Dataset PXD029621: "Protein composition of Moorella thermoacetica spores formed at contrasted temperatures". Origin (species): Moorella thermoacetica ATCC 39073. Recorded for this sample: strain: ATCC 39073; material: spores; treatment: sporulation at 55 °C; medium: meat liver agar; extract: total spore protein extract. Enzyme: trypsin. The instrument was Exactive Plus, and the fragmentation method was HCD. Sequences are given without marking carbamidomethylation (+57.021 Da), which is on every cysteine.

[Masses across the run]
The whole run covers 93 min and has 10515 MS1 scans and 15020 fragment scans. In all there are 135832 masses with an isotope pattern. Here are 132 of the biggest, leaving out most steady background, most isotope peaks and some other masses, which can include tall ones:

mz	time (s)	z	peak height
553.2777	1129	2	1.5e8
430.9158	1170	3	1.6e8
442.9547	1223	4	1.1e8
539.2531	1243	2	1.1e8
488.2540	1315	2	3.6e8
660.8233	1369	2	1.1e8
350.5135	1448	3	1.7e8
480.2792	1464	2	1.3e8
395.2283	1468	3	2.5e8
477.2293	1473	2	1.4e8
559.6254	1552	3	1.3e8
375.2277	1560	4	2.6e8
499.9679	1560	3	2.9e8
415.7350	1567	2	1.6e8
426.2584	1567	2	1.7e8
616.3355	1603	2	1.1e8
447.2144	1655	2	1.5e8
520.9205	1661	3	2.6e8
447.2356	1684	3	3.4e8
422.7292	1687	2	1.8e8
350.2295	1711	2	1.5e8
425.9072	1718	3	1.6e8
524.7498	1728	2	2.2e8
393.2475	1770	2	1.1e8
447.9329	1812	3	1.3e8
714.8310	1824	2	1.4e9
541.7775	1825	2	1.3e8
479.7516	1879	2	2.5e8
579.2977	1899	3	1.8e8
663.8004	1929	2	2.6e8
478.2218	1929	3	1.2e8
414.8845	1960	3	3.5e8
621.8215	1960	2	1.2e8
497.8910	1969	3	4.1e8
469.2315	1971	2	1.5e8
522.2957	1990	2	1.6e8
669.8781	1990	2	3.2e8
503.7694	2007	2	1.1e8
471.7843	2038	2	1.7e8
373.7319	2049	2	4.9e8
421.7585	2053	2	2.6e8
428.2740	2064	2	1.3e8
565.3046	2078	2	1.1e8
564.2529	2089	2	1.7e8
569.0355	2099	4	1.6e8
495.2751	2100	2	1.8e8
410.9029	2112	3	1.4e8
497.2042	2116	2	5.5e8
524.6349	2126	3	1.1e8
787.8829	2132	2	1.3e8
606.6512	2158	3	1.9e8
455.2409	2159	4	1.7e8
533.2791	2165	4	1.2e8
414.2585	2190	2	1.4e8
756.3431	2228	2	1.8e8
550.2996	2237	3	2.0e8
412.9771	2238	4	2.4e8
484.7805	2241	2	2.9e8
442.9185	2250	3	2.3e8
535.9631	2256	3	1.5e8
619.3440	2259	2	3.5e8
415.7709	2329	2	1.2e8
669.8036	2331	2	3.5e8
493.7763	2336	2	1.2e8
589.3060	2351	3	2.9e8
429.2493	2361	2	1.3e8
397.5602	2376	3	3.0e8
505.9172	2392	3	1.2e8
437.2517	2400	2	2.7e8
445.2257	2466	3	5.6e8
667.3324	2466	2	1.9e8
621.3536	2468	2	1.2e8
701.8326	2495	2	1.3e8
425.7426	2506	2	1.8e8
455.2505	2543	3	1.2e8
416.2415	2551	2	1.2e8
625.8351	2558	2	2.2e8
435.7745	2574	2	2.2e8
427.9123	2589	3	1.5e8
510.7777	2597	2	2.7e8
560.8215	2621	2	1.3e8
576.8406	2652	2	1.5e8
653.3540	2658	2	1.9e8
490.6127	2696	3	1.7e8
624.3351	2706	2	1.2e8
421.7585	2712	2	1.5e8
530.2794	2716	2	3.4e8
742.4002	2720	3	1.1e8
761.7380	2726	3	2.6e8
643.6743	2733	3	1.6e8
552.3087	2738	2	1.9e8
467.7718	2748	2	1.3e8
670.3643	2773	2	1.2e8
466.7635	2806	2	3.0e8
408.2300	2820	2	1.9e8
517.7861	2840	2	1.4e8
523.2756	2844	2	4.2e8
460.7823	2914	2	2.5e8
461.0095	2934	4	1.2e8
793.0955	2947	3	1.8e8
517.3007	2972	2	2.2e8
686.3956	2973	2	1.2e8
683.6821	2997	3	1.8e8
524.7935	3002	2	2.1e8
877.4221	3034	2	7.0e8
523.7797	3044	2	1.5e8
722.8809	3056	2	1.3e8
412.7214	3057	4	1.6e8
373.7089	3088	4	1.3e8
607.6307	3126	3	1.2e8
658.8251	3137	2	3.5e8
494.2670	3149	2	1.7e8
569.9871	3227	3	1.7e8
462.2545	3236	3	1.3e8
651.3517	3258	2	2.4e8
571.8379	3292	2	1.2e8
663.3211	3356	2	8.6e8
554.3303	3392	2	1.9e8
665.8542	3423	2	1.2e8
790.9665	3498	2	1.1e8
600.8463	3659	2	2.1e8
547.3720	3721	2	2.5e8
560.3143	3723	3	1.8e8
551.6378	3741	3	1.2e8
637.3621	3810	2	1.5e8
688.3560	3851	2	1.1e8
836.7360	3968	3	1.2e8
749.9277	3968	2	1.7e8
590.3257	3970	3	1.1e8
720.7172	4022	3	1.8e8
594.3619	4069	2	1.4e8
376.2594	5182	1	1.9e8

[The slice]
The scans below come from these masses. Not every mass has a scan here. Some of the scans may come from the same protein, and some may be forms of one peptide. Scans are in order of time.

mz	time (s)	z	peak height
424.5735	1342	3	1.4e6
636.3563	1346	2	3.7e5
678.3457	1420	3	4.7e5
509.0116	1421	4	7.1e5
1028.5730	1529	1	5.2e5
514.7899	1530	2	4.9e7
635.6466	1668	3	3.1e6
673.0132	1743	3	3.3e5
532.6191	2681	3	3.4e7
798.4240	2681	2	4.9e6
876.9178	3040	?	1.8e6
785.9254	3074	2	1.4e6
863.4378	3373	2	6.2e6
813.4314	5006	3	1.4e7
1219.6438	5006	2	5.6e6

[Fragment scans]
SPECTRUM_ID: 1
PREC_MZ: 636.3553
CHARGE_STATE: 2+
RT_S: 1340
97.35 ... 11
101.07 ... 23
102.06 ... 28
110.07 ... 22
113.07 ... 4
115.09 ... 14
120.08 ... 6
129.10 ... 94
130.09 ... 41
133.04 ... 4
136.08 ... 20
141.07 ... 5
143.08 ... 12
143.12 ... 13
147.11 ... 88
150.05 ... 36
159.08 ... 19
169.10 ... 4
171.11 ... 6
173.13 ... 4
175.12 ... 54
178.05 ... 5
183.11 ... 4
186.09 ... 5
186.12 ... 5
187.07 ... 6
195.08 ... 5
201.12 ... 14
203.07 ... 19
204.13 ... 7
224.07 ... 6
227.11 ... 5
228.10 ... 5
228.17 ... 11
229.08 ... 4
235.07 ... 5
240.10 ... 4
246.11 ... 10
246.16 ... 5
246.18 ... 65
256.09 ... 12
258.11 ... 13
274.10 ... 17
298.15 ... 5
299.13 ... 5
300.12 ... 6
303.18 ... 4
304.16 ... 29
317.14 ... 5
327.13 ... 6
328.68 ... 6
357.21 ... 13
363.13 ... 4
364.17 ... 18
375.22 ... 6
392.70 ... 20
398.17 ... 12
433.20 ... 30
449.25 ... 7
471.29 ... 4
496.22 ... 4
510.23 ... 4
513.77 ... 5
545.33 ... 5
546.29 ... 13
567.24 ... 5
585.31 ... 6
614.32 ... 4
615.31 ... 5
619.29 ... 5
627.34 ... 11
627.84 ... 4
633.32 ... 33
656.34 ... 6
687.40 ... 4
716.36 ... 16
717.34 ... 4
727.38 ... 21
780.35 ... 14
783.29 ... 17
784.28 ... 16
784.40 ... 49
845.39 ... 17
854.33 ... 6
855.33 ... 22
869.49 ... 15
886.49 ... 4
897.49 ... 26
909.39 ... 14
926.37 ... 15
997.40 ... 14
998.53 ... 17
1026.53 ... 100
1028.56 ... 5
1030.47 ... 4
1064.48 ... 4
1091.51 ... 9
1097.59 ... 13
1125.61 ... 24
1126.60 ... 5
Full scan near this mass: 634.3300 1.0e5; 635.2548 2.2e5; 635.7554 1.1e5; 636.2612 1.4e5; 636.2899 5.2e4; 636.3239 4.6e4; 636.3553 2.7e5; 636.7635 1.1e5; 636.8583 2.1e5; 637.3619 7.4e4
Best match: SRAAAQAAGLEVK
Certainty: 0.99
Alternative assignments: none
Annotated peaks: 101.07 imm(Q), 102.06 imm(E), 129.10 y1-H2O, 130.09 y1-NH3, 147.11 y1, 227.11 b2-NH3, 228.17 y2-H2O, 246.18 y2, 298.15 b3-NH3, 328.68 b7^2, 357.21 y3-H2O, 375.22 y3, 392.70 b9^2, 449.25 b10^2, 513.77 b11^2, 545.33 y5, 585.31 b6, 627.34 parent-H2O^2, 627.84 parent-NH3^2, 656.34 b7, 687.40 y7, 727.38 b8, 784.40 b9, 886.49 y9, 897.49 b10, 998.53 a11, 1026.53 b11, 1028.56 y11, 1125.61 b12
Probably mixed in: SDAAAAGCAMCGK [z=2] - 203.07 b2, 204.13 y2, 274.10 b3, 364.17 y3, 783.29 y7, 854.33 y8

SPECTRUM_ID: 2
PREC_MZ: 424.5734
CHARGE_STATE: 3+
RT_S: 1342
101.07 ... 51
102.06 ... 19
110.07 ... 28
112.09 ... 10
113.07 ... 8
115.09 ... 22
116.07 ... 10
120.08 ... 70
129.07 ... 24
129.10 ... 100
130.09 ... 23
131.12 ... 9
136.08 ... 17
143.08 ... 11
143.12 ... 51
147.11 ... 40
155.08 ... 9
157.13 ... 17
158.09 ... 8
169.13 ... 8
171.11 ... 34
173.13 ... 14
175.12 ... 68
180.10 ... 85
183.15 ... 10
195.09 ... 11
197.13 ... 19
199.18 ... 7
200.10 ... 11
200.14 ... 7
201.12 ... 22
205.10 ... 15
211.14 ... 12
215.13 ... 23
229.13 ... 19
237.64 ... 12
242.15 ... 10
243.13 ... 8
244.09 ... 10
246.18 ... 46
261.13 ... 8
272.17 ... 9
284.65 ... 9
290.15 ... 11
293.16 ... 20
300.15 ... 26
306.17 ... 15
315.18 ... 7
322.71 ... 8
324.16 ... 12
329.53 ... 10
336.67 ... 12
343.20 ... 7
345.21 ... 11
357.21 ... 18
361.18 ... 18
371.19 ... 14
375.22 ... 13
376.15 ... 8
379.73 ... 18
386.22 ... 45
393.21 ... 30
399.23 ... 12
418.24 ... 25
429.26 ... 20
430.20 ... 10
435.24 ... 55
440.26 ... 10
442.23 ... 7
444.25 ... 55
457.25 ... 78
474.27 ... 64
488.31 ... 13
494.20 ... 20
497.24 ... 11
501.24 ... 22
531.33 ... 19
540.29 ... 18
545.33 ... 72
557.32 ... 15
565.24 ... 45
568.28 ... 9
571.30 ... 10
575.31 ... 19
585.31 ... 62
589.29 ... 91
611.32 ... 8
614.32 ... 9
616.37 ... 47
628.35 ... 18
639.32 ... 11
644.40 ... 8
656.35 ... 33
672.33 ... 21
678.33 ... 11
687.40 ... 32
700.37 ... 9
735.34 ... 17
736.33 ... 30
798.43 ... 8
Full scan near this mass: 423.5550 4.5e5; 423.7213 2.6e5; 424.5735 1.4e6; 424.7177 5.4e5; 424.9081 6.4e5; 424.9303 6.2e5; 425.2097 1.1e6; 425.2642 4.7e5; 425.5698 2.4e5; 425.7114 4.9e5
The same neutral mass as scan 1, in a different charge state and at about the same time. Recurring here: scan 1's b6, b7, y1, y2, y3, y5 and y7.
Best match: SRAAAQAAGLEVK
Certainty: 0.99
Alternative assignments: none
Annotated peaks: 101.07 imm(Q), 102.06 imm(E), 112.09 imm(R-NH3), 129.10 y1-H2O, 130.09 y1-NH3, 147.11 y1, 158.09 b3^2, 200.10 internal AAG, 229.13 b5^2, 242.15 internal AGL, 246.18 y2, 284.65 b6-NH3^2, 293.16 b6^2, 300.15 internal GLE, 315.18 b3, 357.21 y3-H2O, 375.22 y3, 386.22 b4, 399.23 y8-H2O^2, 429.26 a5, 435.24 y9-NH3^2, 457.25 b5, 488.31 y4, 545.33 y5, 557.32 a6, 568.28 b6-NH3, 585.31 b6, 616.37 y6, 628.35 a7, 639.32 b7-NH3, 656.35 b7, 687.40 y7, 798.43 y8-NH3

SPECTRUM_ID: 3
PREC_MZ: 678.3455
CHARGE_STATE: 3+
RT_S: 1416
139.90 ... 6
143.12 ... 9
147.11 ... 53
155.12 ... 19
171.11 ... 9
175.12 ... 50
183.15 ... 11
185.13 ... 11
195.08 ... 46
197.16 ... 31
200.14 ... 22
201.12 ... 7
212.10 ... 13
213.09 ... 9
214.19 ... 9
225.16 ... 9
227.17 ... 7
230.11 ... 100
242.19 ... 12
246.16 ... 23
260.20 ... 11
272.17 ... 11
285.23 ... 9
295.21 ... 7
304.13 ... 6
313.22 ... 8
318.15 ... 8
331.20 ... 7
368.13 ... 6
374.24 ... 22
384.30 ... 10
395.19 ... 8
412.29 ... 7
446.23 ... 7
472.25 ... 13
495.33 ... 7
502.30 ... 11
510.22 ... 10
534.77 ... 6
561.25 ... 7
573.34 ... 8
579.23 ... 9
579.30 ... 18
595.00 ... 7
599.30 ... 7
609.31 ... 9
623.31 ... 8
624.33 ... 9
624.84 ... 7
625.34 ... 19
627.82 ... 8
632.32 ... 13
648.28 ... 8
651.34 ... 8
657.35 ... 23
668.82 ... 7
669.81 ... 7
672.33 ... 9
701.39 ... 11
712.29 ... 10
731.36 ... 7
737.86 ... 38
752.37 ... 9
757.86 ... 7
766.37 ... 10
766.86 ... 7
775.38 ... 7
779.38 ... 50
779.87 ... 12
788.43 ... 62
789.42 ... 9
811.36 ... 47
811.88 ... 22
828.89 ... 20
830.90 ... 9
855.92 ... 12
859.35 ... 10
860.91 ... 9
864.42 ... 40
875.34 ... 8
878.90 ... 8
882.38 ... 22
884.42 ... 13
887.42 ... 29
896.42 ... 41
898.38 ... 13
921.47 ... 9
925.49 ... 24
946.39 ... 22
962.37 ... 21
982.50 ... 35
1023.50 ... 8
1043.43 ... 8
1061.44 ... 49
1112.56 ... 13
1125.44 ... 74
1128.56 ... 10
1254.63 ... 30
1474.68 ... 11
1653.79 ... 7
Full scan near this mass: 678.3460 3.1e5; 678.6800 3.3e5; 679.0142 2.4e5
Best match: KIAVM(ox)GYGSQGHSQAQNLK
Certainty: 0.99
Alternative assignments: none
Annotated peaks: 147.11 y1, 214.19 a2, 225.16 b2-NH3, 242.19 b2, 260.20 y2, 285.23 a3, 295.21 b3-H2O, 313.22 b3, 318.15 internal AVM(ox), 368.13 internal M(ox)GY, 374.24 y3, 384.30 a4, 412.29 b4, 502.30 y4, 573.34 y5, 599.30 y11^2, 623.31 b12^2, 627.82 y12^2, 672.33 parent-H2O^3, 701.39 y6, 737.86 y14^2, 757.86 b15-NH3^2, 766.37 b15^2, 788.43 y7, 811.36 y15^2, 860.91 y16^2, 864.42 y17-CH4SO^2, 878.90 b17-NH3^2, 887.42 b17^2, 896.42 y17^2, 925.49 y8, 982.50 y9, 1254.63 y12, 1474.68 y14

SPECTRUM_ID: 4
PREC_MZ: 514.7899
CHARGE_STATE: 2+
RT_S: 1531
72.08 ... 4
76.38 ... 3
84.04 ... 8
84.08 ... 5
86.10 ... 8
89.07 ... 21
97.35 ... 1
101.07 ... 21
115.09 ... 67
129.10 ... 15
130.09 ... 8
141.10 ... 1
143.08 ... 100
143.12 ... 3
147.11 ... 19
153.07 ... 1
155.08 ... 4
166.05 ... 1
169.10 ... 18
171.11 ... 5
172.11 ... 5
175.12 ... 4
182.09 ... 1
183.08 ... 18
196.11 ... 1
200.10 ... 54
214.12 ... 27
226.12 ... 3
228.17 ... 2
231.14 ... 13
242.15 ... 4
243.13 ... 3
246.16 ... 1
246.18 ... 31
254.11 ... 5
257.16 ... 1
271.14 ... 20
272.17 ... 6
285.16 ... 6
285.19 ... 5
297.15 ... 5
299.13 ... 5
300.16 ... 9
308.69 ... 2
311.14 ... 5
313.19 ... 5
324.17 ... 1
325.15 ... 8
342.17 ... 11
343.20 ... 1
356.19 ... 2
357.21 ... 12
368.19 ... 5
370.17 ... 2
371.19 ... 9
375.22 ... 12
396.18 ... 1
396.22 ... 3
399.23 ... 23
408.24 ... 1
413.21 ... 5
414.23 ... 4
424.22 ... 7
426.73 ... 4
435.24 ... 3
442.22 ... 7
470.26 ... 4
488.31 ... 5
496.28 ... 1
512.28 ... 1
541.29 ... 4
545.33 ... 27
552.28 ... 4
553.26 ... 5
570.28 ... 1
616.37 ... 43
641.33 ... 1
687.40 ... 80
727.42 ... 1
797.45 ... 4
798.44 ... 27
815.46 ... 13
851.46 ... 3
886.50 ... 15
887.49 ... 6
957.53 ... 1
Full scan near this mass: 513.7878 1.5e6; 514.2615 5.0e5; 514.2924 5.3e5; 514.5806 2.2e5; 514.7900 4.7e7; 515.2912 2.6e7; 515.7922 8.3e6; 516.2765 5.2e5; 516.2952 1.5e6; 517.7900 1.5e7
Against scan 1, this peptide measures about 243.13 Da lighter. Shared peaks include that scan's y1, y2, y3, y5, y7 and y9. Moved by the same mass: scan 1's b6 to 342.17 (b4 here), b7 to 413.21 (b5 here).
Best match: AAAQAAGLEVK
Certainty: 0.99
Alternative assignments: none
Annotated peaks: 72.08 imm(V), 84.04 imm(E-H2O), 84.08 imm(K-NH3), 86.10 imm(L/I), 101.07 imm(Q), 115.09 a2, 129.10 y1-H2O, 130.09 y1-NH3, 143.08 b2, 143.12 internal GL-CO, 147.11 y1, 171.11 internal GL, 172.11 internal AQ-CO, 196.11 b3-H2O, 200.10 internal AQ, 214.12 b3, 228.17 y2-H2O, 242.15 internal AGL, 243.13 internal LE, 246.18 y2, 271.14 internal AAQ, 300.16 internal GLE, 308.69 y6^2, 313.19 internal AAGL, 324.17 b4-H2O, 325.15 b4-NH3, 342.17 b4, 357.21 y3-H2O, 371.19 internal AGLE, 375.22 y3, 399.23 y8-H2O^2, 408.24 y8^2, 413.21 b5, 435.24 y9-NH3^2, 488.31 y4, 545.33 y5, 616.37 y6, 687.40 y7, 797.45 y8-H2O, 798.44 y8-NH3, 815.46 y8, 886.50 y9, 957.53 y10

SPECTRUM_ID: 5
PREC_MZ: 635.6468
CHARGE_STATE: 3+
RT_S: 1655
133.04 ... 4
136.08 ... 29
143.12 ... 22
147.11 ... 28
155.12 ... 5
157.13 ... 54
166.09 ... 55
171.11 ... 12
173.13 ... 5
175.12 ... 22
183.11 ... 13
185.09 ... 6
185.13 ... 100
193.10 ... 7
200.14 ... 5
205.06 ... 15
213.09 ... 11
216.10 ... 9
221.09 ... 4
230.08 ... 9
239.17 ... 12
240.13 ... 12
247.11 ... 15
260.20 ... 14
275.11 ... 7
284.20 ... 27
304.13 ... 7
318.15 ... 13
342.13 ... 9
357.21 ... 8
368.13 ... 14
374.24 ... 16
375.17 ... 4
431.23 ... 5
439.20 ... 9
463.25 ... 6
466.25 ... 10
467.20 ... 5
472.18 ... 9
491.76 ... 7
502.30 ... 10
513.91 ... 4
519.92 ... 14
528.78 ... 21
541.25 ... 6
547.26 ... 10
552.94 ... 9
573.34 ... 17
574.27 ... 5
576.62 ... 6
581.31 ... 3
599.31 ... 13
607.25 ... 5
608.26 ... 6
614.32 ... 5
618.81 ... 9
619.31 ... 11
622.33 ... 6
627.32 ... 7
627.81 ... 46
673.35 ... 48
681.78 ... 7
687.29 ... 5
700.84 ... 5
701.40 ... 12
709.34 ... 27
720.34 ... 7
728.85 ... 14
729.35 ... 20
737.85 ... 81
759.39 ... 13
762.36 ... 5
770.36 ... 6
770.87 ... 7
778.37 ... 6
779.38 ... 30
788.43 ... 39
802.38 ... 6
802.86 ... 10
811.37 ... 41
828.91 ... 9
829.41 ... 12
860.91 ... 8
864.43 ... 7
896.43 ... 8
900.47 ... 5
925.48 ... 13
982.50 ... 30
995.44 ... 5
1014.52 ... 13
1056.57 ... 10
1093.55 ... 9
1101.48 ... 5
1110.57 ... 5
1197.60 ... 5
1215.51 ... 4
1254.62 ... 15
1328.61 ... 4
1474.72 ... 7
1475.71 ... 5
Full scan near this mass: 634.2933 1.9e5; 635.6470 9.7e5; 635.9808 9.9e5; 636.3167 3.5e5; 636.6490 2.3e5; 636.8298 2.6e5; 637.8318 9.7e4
Compared with scan 3, this peptide measures about 128.10 Da lighter. Recurring here: that scan's y9, y11^2, y12, y12^2, y14^2, y15^2, y16^2 and y17^2. Shifted by that mass: that scan's b3 to 185.13 (b2 here), b4 to 284.20 (b3 here).
Best match: IAVM(ox)GYGSQGHSQAQNLK
Certainty: 0.99
Alternative assignments: none
Annotated peaks: 136.08 imm(Y), 143.12 internal AV-CO, 147.11 y1, 157.13 a2, 171.11 internal AV, 185.13 b2, 193.10 internal GY-CO, 205.06 internal M(ox)G, 216.10 internal SQ, 221.09 internal GY, 247.11 internal VM(ox), 260.20 y2, 284.20 b3, 304.13 internal VM(ox)G, 318.15 internal AVM(ox), 357.21 y3-NH3, 368.13 internal M(ox)GY, 374.24 y3, 375.17 internal AVM(ox)G, 431.23 b4, 463.25 y8^2, 491.76 y9^2, 502.30 y4, 541.25 y15^3, 547.26 y10-NH3^2, 573.34 y5, 574.27 y16^3, 599.31 y11^2, 618.81 y12-H2O^2, 619.31 y12-NH3^2, 627.81 y12^2, 700.84 y13-NH3^2, 701.40 y6, 709.34 y13^2, 728.85 y14-H2O^2, 729.35 y14-NH3^2, 737.85 y14^2, 779.38 y15-CH4SO^2, 788.43 y7, 802.38 y15-H2O^2, 802.86 y15-NH3^2, 811.37 y15^2, 828.91 y16-CH4SO^2, 829.41 y16-CH4SO^2+i, 860.91 y16^2, 864.43 y17-CH4SO^2, 896.43 y17^2, 925.48 y8, 982.50 y9, 1093.55 y10-NH3, 1110.57 y10, 1197.60 y11, 1254.62 y12

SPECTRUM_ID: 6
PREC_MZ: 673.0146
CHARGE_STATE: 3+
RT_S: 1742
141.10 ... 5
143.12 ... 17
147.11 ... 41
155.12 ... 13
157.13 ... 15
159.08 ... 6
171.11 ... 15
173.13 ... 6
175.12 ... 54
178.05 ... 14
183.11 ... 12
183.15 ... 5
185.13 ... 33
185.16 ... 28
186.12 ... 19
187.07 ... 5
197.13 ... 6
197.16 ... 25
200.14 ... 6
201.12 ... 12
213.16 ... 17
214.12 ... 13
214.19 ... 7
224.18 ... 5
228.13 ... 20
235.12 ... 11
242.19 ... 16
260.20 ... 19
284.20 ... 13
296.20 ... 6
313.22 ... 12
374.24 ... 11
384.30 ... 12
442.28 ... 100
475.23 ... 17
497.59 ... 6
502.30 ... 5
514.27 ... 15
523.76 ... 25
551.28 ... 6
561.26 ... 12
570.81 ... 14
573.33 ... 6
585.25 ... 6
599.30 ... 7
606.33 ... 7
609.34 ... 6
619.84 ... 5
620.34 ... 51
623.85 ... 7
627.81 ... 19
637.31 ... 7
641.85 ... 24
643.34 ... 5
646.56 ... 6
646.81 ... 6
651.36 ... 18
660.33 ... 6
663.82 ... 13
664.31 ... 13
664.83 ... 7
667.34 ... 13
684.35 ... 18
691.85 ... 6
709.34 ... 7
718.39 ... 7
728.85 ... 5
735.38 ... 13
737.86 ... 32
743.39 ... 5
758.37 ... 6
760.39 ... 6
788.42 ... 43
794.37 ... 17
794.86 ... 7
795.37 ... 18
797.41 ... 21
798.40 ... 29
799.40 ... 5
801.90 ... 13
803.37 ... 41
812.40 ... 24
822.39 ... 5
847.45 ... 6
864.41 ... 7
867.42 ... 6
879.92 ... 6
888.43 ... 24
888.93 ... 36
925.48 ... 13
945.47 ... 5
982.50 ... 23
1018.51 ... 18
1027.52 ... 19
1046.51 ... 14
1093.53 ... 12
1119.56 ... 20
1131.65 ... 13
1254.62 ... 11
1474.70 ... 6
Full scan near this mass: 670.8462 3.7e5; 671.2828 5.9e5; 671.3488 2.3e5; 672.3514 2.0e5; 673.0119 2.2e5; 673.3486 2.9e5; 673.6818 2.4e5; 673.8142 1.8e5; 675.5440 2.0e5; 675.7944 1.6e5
Against scan 3, this peptide measures about 15.99 Da lighter. Shared peaks include that scan's y7, y8, y9, y11^2, y12, y12^2, y14 and y14^2. Shifted by that mass, divided by the ion's charge: scan 3's b15^2 to 758.37, y15^2 to 803.37, y17^2 to 888.43.
Best match: KIAVMGYGSQGHSQAQNLK
Certainty: 0.99
Alternative assignments: none
Annotated peaks: 147.11 y1, 214.19 a2, 224.18 b2-H2O, 242.19 b2, 260.20 y2, 284.20 internal IAV, 296.20 b3-NH3, 313.22 b3, 374.24 y3, 502.30 y4, 573.33 y5, 599.30 y11^2, 627.81 y12^2, 667.34 parent-NH3^3, 709.34 y13^2, 728.85 y14-H2O^2, 737.86 y14^2, 758.37 b15^2, 788.42 y7, 794.37 y15-H2O^2, 794.86 y15-NH3^2, 803.37 y15^2, 822.39 b16^2, 879.92 y17-NH3^2, 888.43 y17^2, 888.93 y17^2+i, 925.48 y8, 982.50 y9, 1018.51 b10-NH3, 1093.53 y10-NH3, 1254.62 y12, 1474.70 y14

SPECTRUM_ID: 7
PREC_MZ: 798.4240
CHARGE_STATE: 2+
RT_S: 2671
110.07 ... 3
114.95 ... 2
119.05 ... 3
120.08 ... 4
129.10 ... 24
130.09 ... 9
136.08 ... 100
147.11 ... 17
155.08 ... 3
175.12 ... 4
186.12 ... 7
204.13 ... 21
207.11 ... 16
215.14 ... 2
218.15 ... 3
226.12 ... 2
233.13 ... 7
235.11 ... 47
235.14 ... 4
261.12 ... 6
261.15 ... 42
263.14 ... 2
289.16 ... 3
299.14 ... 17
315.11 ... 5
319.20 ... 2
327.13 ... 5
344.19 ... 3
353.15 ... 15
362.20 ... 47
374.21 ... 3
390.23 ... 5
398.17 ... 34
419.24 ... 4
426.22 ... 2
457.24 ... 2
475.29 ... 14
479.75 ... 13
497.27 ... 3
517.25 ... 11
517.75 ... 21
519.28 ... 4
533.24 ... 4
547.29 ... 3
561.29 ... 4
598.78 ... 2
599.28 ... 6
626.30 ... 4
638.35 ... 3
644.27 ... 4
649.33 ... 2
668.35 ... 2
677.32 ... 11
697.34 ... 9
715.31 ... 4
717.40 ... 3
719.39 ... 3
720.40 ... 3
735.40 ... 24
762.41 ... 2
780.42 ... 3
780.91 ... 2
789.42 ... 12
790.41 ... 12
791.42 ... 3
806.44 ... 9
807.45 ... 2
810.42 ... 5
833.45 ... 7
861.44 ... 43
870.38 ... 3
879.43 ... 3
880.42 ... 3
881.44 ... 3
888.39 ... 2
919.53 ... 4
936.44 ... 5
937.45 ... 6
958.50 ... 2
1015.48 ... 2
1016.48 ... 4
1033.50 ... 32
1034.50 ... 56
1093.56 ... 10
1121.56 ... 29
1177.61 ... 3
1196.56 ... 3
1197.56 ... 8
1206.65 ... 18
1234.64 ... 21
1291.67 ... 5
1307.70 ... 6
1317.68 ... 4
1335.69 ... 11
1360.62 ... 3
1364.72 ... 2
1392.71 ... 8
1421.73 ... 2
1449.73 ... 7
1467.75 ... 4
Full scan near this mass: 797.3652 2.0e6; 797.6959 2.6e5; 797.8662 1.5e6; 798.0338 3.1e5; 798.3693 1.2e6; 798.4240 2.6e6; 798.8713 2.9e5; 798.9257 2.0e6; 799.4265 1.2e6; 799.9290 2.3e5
Best match: VYREEIAPYLTGGK
Certainty: 0.99
Alternative assignments: none
Annotated peaks: 129.10 y1-H2O, 130.09 y1-NH3, 136.08 imm(Y), 147.11 y1, 186.12 y2-H2O, 204.13 y2, 215.14 internal LT, 233.13 internal PY-CO, 235.14 a2, 261.12 internal PY, 261.15 y3, 263.14 b2, 344.19 y4-H2O, 362.20 y4, 374.21 internal PYL, 419.24 b3, 475.29 y5, 479.75 b8^2, 638.35 y6, 649.33 a5, 668.35 b11^2, 677.32 b5, 735.40 y7, 762.41 a6, 789.42 parent-H2O^2, 790.41 b6, 806.44 y8, 833.45 a7, 861.44 b7, 919.53 y9, 958.50 b8, 1093.56 a9, 1121.56 b9, 1177.61 y11, 1206.65 a10, 1234.64 b10, 1307.70 a11, 1317.68 b11-H2O, 1335.69 b11, 1364.72 a12, 1392.71 b12, 1421.73 a13, 1449.73 b13
Probably mixed in: YAYYPGCSLEATAK [z=2] - 218.15 y2, 235.11 b2, 319.20 y3, 390.23 y4, 398.17 b3, 519.28 y5, 715.31 b6, 719.39 y7, 879.43 y8, 936.44 y9, 1033.50 y10, 1196.56 y11

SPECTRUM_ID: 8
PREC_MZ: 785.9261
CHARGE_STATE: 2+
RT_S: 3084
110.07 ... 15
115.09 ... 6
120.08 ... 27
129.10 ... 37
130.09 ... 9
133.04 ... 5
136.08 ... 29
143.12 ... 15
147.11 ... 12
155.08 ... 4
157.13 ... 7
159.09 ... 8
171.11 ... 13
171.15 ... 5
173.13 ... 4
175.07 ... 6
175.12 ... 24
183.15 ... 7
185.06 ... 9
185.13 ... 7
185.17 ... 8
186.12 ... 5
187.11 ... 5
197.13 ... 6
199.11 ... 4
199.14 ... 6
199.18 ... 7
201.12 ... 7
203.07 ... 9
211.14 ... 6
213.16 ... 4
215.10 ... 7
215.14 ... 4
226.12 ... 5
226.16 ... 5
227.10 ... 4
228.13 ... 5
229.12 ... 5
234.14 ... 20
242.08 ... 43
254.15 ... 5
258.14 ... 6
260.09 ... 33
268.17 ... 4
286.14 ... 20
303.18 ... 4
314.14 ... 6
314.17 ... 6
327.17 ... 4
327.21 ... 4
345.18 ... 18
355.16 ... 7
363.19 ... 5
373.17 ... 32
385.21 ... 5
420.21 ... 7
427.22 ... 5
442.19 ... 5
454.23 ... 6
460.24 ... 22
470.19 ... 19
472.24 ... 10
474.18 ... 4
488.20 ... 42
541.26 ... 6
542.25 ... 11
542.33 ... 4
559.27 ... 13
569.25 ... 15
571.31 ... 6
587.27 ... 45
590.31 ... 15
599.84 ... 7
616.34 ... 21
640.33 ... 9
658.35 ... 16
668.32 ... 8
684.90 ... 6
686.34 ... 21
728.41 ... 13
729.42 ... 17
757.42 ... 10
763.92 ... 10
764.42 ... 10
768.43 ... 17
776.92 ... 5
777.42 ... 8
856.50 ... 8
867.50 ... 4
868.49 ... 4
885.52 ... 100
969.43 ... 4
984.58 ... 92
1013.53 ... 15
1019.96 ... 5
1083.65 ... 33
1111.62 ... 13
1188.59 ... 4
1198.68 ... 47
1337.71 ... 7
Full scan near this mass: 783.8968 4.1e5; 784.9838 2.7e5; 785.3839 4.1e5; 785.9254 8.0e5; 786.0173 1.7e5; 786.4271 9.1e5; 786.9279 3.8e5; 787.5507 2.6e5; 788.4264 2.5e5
Best match: DSGLDVVVGLRPESK
Certainty: 0.99
Alternative assignments: none
Annotated peaks: 129.10 y1-H2O, 130.09 y1-NH3, 143.12 internal GL-CO, 147.11 y1, 171.11 internal GL, 171.15 internal VV-CO, 175.07 a2, 185.06 b2-H2O, 187.11 internal DV-CO, 199.11 internal PE-CO, 199.14 internal VV, 201.12 internal LD-CO, 203.07 b2, 215.10 internal DV, 227.10 internal PE, 229.12 internal LD, 234.14 y2, 242.08 b3-H2O, 258.14 internal SGL, 260.09 b3, 286.14 internal GLD, 327.21 internal GLR, 345.18 y3-H2O, 355.16 b4-H2O, 363.19 y3, 373.17 b4, 385.21 y7-NH3^2, 460.24 y4, 470.19 b5-H2O, 488.20 b5, 542.33 y10^2, 559.27 a6, 569.25 b6-H2O, 587.27 b6, 599.84 y11^2, 616.34 y5, 668.32 b7-H2O, 684.90 y13^2, 686.34 b7, 728.41 y14^2, 729.42 y6, 776.92 parent-H2O^2, 777.42 parent-H2O^2+i, 867.50 y8-H2O, 868.49 y8-NH3, 885.52 y8, 984.58 y9, 1083.65 y10, 1111.62 b11, 1198.68 y11, 1337.71 b13

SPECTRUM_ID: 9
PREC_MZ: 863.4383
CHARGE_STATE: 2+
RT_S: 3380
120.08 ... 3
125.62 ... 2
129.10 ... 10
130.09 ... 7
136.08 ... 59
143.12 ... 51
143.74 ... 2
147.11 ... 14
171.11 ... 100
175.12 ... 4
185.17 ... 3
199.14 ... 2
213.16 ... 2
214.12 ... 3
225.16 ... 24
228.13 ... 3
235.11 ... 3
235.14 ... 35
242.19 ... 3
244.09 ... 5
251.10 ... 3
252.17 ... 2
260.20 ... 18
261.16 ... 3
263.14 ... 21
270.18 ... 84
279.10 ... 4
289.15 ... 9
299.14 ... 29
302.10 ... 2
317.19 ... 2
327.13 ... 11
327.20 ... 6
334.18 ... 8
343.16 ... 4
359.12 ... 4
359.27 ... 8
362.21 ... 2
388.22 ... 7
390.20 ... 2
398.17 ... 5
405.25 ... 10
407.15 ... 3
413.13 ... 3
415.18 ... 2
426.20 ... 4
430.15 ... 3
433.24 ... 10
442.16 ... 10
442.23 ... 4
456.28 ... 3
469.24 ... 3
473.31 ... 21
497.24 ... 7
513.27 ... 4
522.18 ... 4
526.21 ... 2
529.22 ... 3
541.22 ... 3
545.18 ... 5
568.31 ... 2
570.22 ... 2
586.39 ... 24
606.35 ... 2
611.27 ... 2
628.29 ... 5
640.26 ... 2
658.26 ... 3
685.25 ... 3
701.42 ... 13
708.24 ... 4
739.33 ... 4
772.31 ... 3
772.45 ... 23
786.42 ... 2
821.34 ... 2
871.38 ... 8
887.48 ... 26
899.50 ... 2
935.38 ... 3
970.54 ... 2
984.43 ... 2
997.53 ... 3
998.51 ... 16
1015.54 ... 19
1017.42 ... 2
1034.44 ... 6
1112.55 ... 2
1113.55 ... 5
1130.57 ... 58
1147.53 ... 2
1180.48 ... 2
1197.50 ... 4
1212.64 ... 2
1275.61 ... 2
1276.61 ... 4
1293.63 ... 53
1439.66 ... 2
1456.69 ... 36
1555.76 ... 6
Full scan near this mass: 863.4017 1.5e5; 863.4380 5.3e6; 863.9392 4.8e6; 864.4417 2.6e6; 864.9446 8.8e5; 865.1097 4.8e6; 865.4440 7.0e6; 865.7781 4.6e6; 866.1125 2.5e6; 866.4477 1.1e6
Best match: AVVYYDQDADLNVLK
Certainty: 0.99
Alternative assignments: none
Annotated peaks: 129.10 y1-H2O, 130.09 y1-NH3, 136.08 imm(Y), 143.12 a2, 147.11 y1, 171.11 b2, 185.17 internal VL-CO, 199.14 internal VV, 213.16 internal VL, 214.12 internal NV, 228.13 internal LN, 235.14 internal VY-CO, 242.19 a3, 244.09 internal DQ, 251.10 internal YD-CO, 252.17 b3-H2O, 260.20 y2, 263.14 internal VY, 270.18 b3, 279.10 internal YD, 299.14 internal YY-CO, 302.10 internal DAD, 327.13 internal YY, 327.20 internal LNV, 343.16 internal DLN, 359.12 internal DQD, 359.27 y3, 362.21 internal VVY, 405.25 a4, 407.15 internal YDQ, 415.18 internal DADL, 426.20 internal VYY, 430.15 internal DQDA, 433.24 b4, 442.16 internal YYD, 442.23 internal DLNV, 456.28 y4-NH3, 473.31 y4, 522.18 internal YDQD, 541.22 internal VYYD, 570.22 internal YYDQ, 586.39 y5, 701.42 y6, 772.45 y7, 887.48 y8, 997.53 y9-H2O, 998.51 y9-NH3, 1015.54 y9, 1112.55 y10-H2O, 1113.55 y10-NH3, 1130.57 y10, 1275.61 y11-H2O, 1276.61 y11-NH3, 1293.63 y11, 1439.66 y12-NH3, 1456.69 y12, 1555.76 y13

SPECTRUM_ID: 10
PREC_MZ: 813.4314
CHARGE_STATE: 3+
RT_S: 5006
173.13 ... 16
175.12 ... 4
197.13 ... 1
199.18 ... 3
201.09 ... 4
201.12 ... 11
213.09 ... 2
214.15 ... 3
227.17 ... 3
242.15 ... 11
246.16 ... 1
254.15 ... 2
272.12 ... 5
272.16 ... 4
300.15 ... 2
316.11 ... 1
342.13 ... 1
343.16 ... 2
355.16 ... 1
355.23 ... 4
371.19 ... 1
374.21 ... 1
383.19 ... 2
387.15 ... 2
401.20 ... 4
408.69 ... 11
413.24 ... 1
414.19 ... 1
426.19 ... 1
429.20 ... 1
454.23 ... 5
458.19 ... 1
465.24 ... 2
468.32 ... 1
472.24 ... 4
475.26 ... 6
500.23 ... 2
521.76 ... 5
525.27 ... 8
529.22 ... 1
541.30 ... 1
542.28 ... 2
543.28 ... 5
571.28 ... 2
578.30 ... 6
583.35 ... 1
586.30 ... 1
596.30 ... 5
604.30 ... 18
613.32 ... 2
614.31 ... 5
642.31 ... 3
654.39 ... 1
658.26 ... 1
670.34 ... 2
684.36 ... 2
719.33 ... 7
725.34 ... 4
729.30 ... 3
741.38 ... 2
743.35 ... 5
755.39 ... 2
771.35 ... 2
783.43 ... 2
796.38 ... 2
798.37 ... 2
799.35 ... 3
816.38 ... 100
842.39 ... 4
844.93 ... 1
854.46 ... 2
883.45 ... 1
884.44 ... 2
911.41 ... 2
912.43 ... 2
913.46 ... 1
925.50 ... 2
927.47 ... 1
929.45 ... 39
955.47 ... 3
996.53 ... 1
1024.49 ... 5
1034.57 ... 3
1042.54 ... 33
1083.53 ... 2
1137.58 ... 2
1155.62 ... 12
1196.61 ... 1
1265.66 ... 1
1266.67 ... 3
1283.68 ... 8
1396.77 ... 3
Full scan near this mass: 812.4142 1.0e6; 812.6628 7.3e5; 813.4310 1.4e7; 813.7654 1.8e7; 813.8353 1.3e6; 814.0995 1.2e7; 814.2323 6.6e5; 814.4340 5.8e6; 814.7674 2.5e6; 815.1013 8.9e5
Best match: TVAEAAAEADIIQILLPDETQAR
Certainty: 0.99
Alternative assignments: none
Annotated peaks: 173.13 a2, 175.12 y1, 199.18 internal II-CO, 201.09 internal AE, 201.12 b2, 213.09 internal PD, 214.15 internal IQ-CO, 227.17 internal II, 242.15 internal IQ, 246.16 y2, 254.15 b3-H2O, 272.12 internal AEA, 272.16 b3, 300.15 internal VAE, 316.11 internal EAD, 342.13 internal PDE, 343.16 internal AEAA, 355.23 internal IIQ, 371.19 internal VAEA, 374.21 y3, 383.19 b4-H2O, 387.15 internal AEAD, 401.20 b4, 408.69 y7^2, 413.24 internal ADII, 429.20 internal EADI, 454.23 b5-H2O, 465.24 y8^2, 468.32 internal IIQI, 472.24 b5, 475.26 y4, 525.27 b6-H2O, 586.30 y5-H2O, 596.30 b7-H2O, 604.30 y5, 614.31 b7, 719.33 y6, 725.34 b8-H2O, 743.35 b8, 796.38 b9-H2O, 798.37 y7-H2O, 799.35 y7-NH3, 816.38 y7, 911.41 b10-H2O, 912.43 y8-NH3, 1024.49 b11-H2O, 1137.58 b12-H2O, 1155.62 y10, 1266.67 y11-NH3, 1283.68 y11, 1396.77 y12

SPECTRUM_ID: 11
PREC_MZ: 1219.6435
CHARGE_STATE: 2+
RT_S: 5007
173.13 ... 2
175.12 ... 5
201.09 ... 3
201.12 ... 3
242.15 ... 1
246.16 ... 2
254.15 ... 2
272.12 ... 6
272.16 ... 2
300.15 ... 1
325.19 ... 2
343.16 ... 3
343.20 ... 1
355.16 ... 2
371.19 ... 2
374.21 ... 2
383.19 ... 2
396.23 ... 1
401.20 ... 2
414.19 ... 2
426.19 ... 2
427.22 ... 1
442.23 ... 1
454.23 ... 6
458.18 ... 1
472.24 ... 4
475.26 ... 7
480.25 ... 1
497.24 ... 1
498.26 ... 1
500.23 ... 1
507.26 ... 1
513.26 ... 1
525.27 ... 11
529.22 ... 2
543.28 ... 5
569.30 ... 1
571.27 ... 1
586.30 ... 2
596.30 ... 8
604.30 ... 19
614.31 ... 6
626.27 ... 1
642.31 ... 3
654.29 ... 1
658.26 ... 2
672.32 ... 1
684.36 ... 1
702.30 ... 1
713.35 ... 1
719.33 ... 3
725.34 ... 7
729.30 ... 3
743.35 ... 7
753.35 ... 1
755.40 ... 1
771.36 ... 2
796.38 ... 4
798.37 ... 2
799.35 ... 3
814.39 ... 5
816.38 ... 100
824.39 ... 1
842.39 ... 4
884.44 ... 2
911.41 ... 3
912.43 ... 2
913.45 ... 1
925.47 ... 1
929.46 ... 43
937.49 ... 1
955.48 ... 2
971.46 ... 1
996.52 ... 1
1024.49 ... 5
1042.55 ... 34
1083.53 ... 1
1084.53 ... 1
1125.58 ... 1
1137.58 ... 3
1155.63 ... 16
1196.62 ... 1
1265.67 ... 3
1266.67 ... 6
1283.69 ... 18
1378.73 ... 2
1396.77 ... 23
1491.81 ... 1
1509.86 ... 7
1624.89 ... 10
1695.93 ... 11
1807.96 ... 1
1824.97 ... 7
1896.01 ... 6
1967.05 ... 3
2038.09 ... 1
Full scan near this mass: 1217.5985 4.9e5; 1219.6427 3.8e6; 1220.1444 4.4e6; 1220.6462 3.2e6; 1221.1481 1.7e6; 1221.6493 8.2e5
The same neutral mass as scan 10, in a different charge state and at about the same time. Shared peaks include that scan's y3, y4, y5, y6, y7, y10, y11 and y12.
Best match: TVAEAAAEADIIQILLPDETQAR
Certainty: 0.99
Alternative assignments: none
Annotated peaks: 173.13 a2, 175.12 y1, 201.09 internal AE, 201.12 b2, 242.15 internal IQ, 246.16 y2, 254.15 b3-H2O, 272.12 internal AEA, 272.16 b3, 300.15 internal VAE, 343.16 internal AEAA, 371.19 internal VAEA, 374.21 y3, 383.19 b4-H2O, 401.20 b4, 454.23 b5-H2O, 472.24 b5, 475.26 y4, 525.27 b6-H2O, 586.30 y5-H2O, 596.30 b7-H2O, 604.30 y5, 614.31 b7, 702.30 y6-NH3, 719.33 y6, 725.34 b8-H2O, 743.35 b8, 796.38 b9-H2O, 798.37 y7-H2O, 799.35 y7-NH3, 814.39 b9, 816.38 y7, 911.41 b10-H2O, 912.43 y8-NH3, 929.46 y8, 1024.49 b11-H2O, 1042.55 y9, 1137.58 b12-H2O, 1155.63 y10, 1265.67 y11-H2O, 1266.67 y11-NH3, 1283.69 y11, 1378.73 b14-H2O, 1396.77 y12, 1491.81 b15-H2O, 1509.86 y13, 1624.89 y14, 1695.93 y15, 1824.97 y16, 1896.01 y17, 1967.05 y18, 2038.09 y19

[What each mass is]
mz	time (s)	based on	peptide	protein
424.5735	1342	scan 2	SRAAAQAAGLEVK	ilvC
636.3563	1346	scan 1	SRAAAQAAGLEVK	ilvC
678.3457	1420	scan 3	KIAVM(ox)GYGSQGHSQAQNLK	ilvC
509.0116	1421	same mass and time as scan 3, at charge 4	KIAVM(ox)GYGSQGHSQAQNLK	ilvC
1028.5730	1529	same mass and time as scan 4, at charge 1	AAAQAAGLEVK	ilvC
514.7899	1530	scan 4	AAAQAAGLEVK	ilvC
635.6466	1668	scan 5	IAVM(ox)GYGSQGHSQAQNLK	ilvC
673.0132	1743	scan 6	KIAVMGYGSQGHSQAQNLK	ilvC
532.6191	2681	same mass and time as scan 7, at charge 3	VYREEIAPYLTGGK	ilvC
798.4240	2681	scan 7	VYREEIAPYLTGGK	ilvC
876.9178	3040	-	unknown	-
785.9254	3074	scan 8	DSGLDVVVGLRPESK	ilvC
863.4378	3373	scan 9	AVVYYDQDADLNVLK	ilvC
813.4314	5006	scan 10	TVAEAAAEADIIQILLPDETQAR	ilvC
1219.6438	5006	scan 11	TVAEAAAEADIIQILLPDETQAR	ilvC

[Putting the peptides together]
- Scans 1, 2, 3, 4, 5, 6, 7, 8, 9, 10 and 11: 8 peptides of Ketol-acid reductoisomerase (NADP(+)) (ilvC, Q2RIS6). These scans cover residues 2-16 and 19-102 of its 330 residues.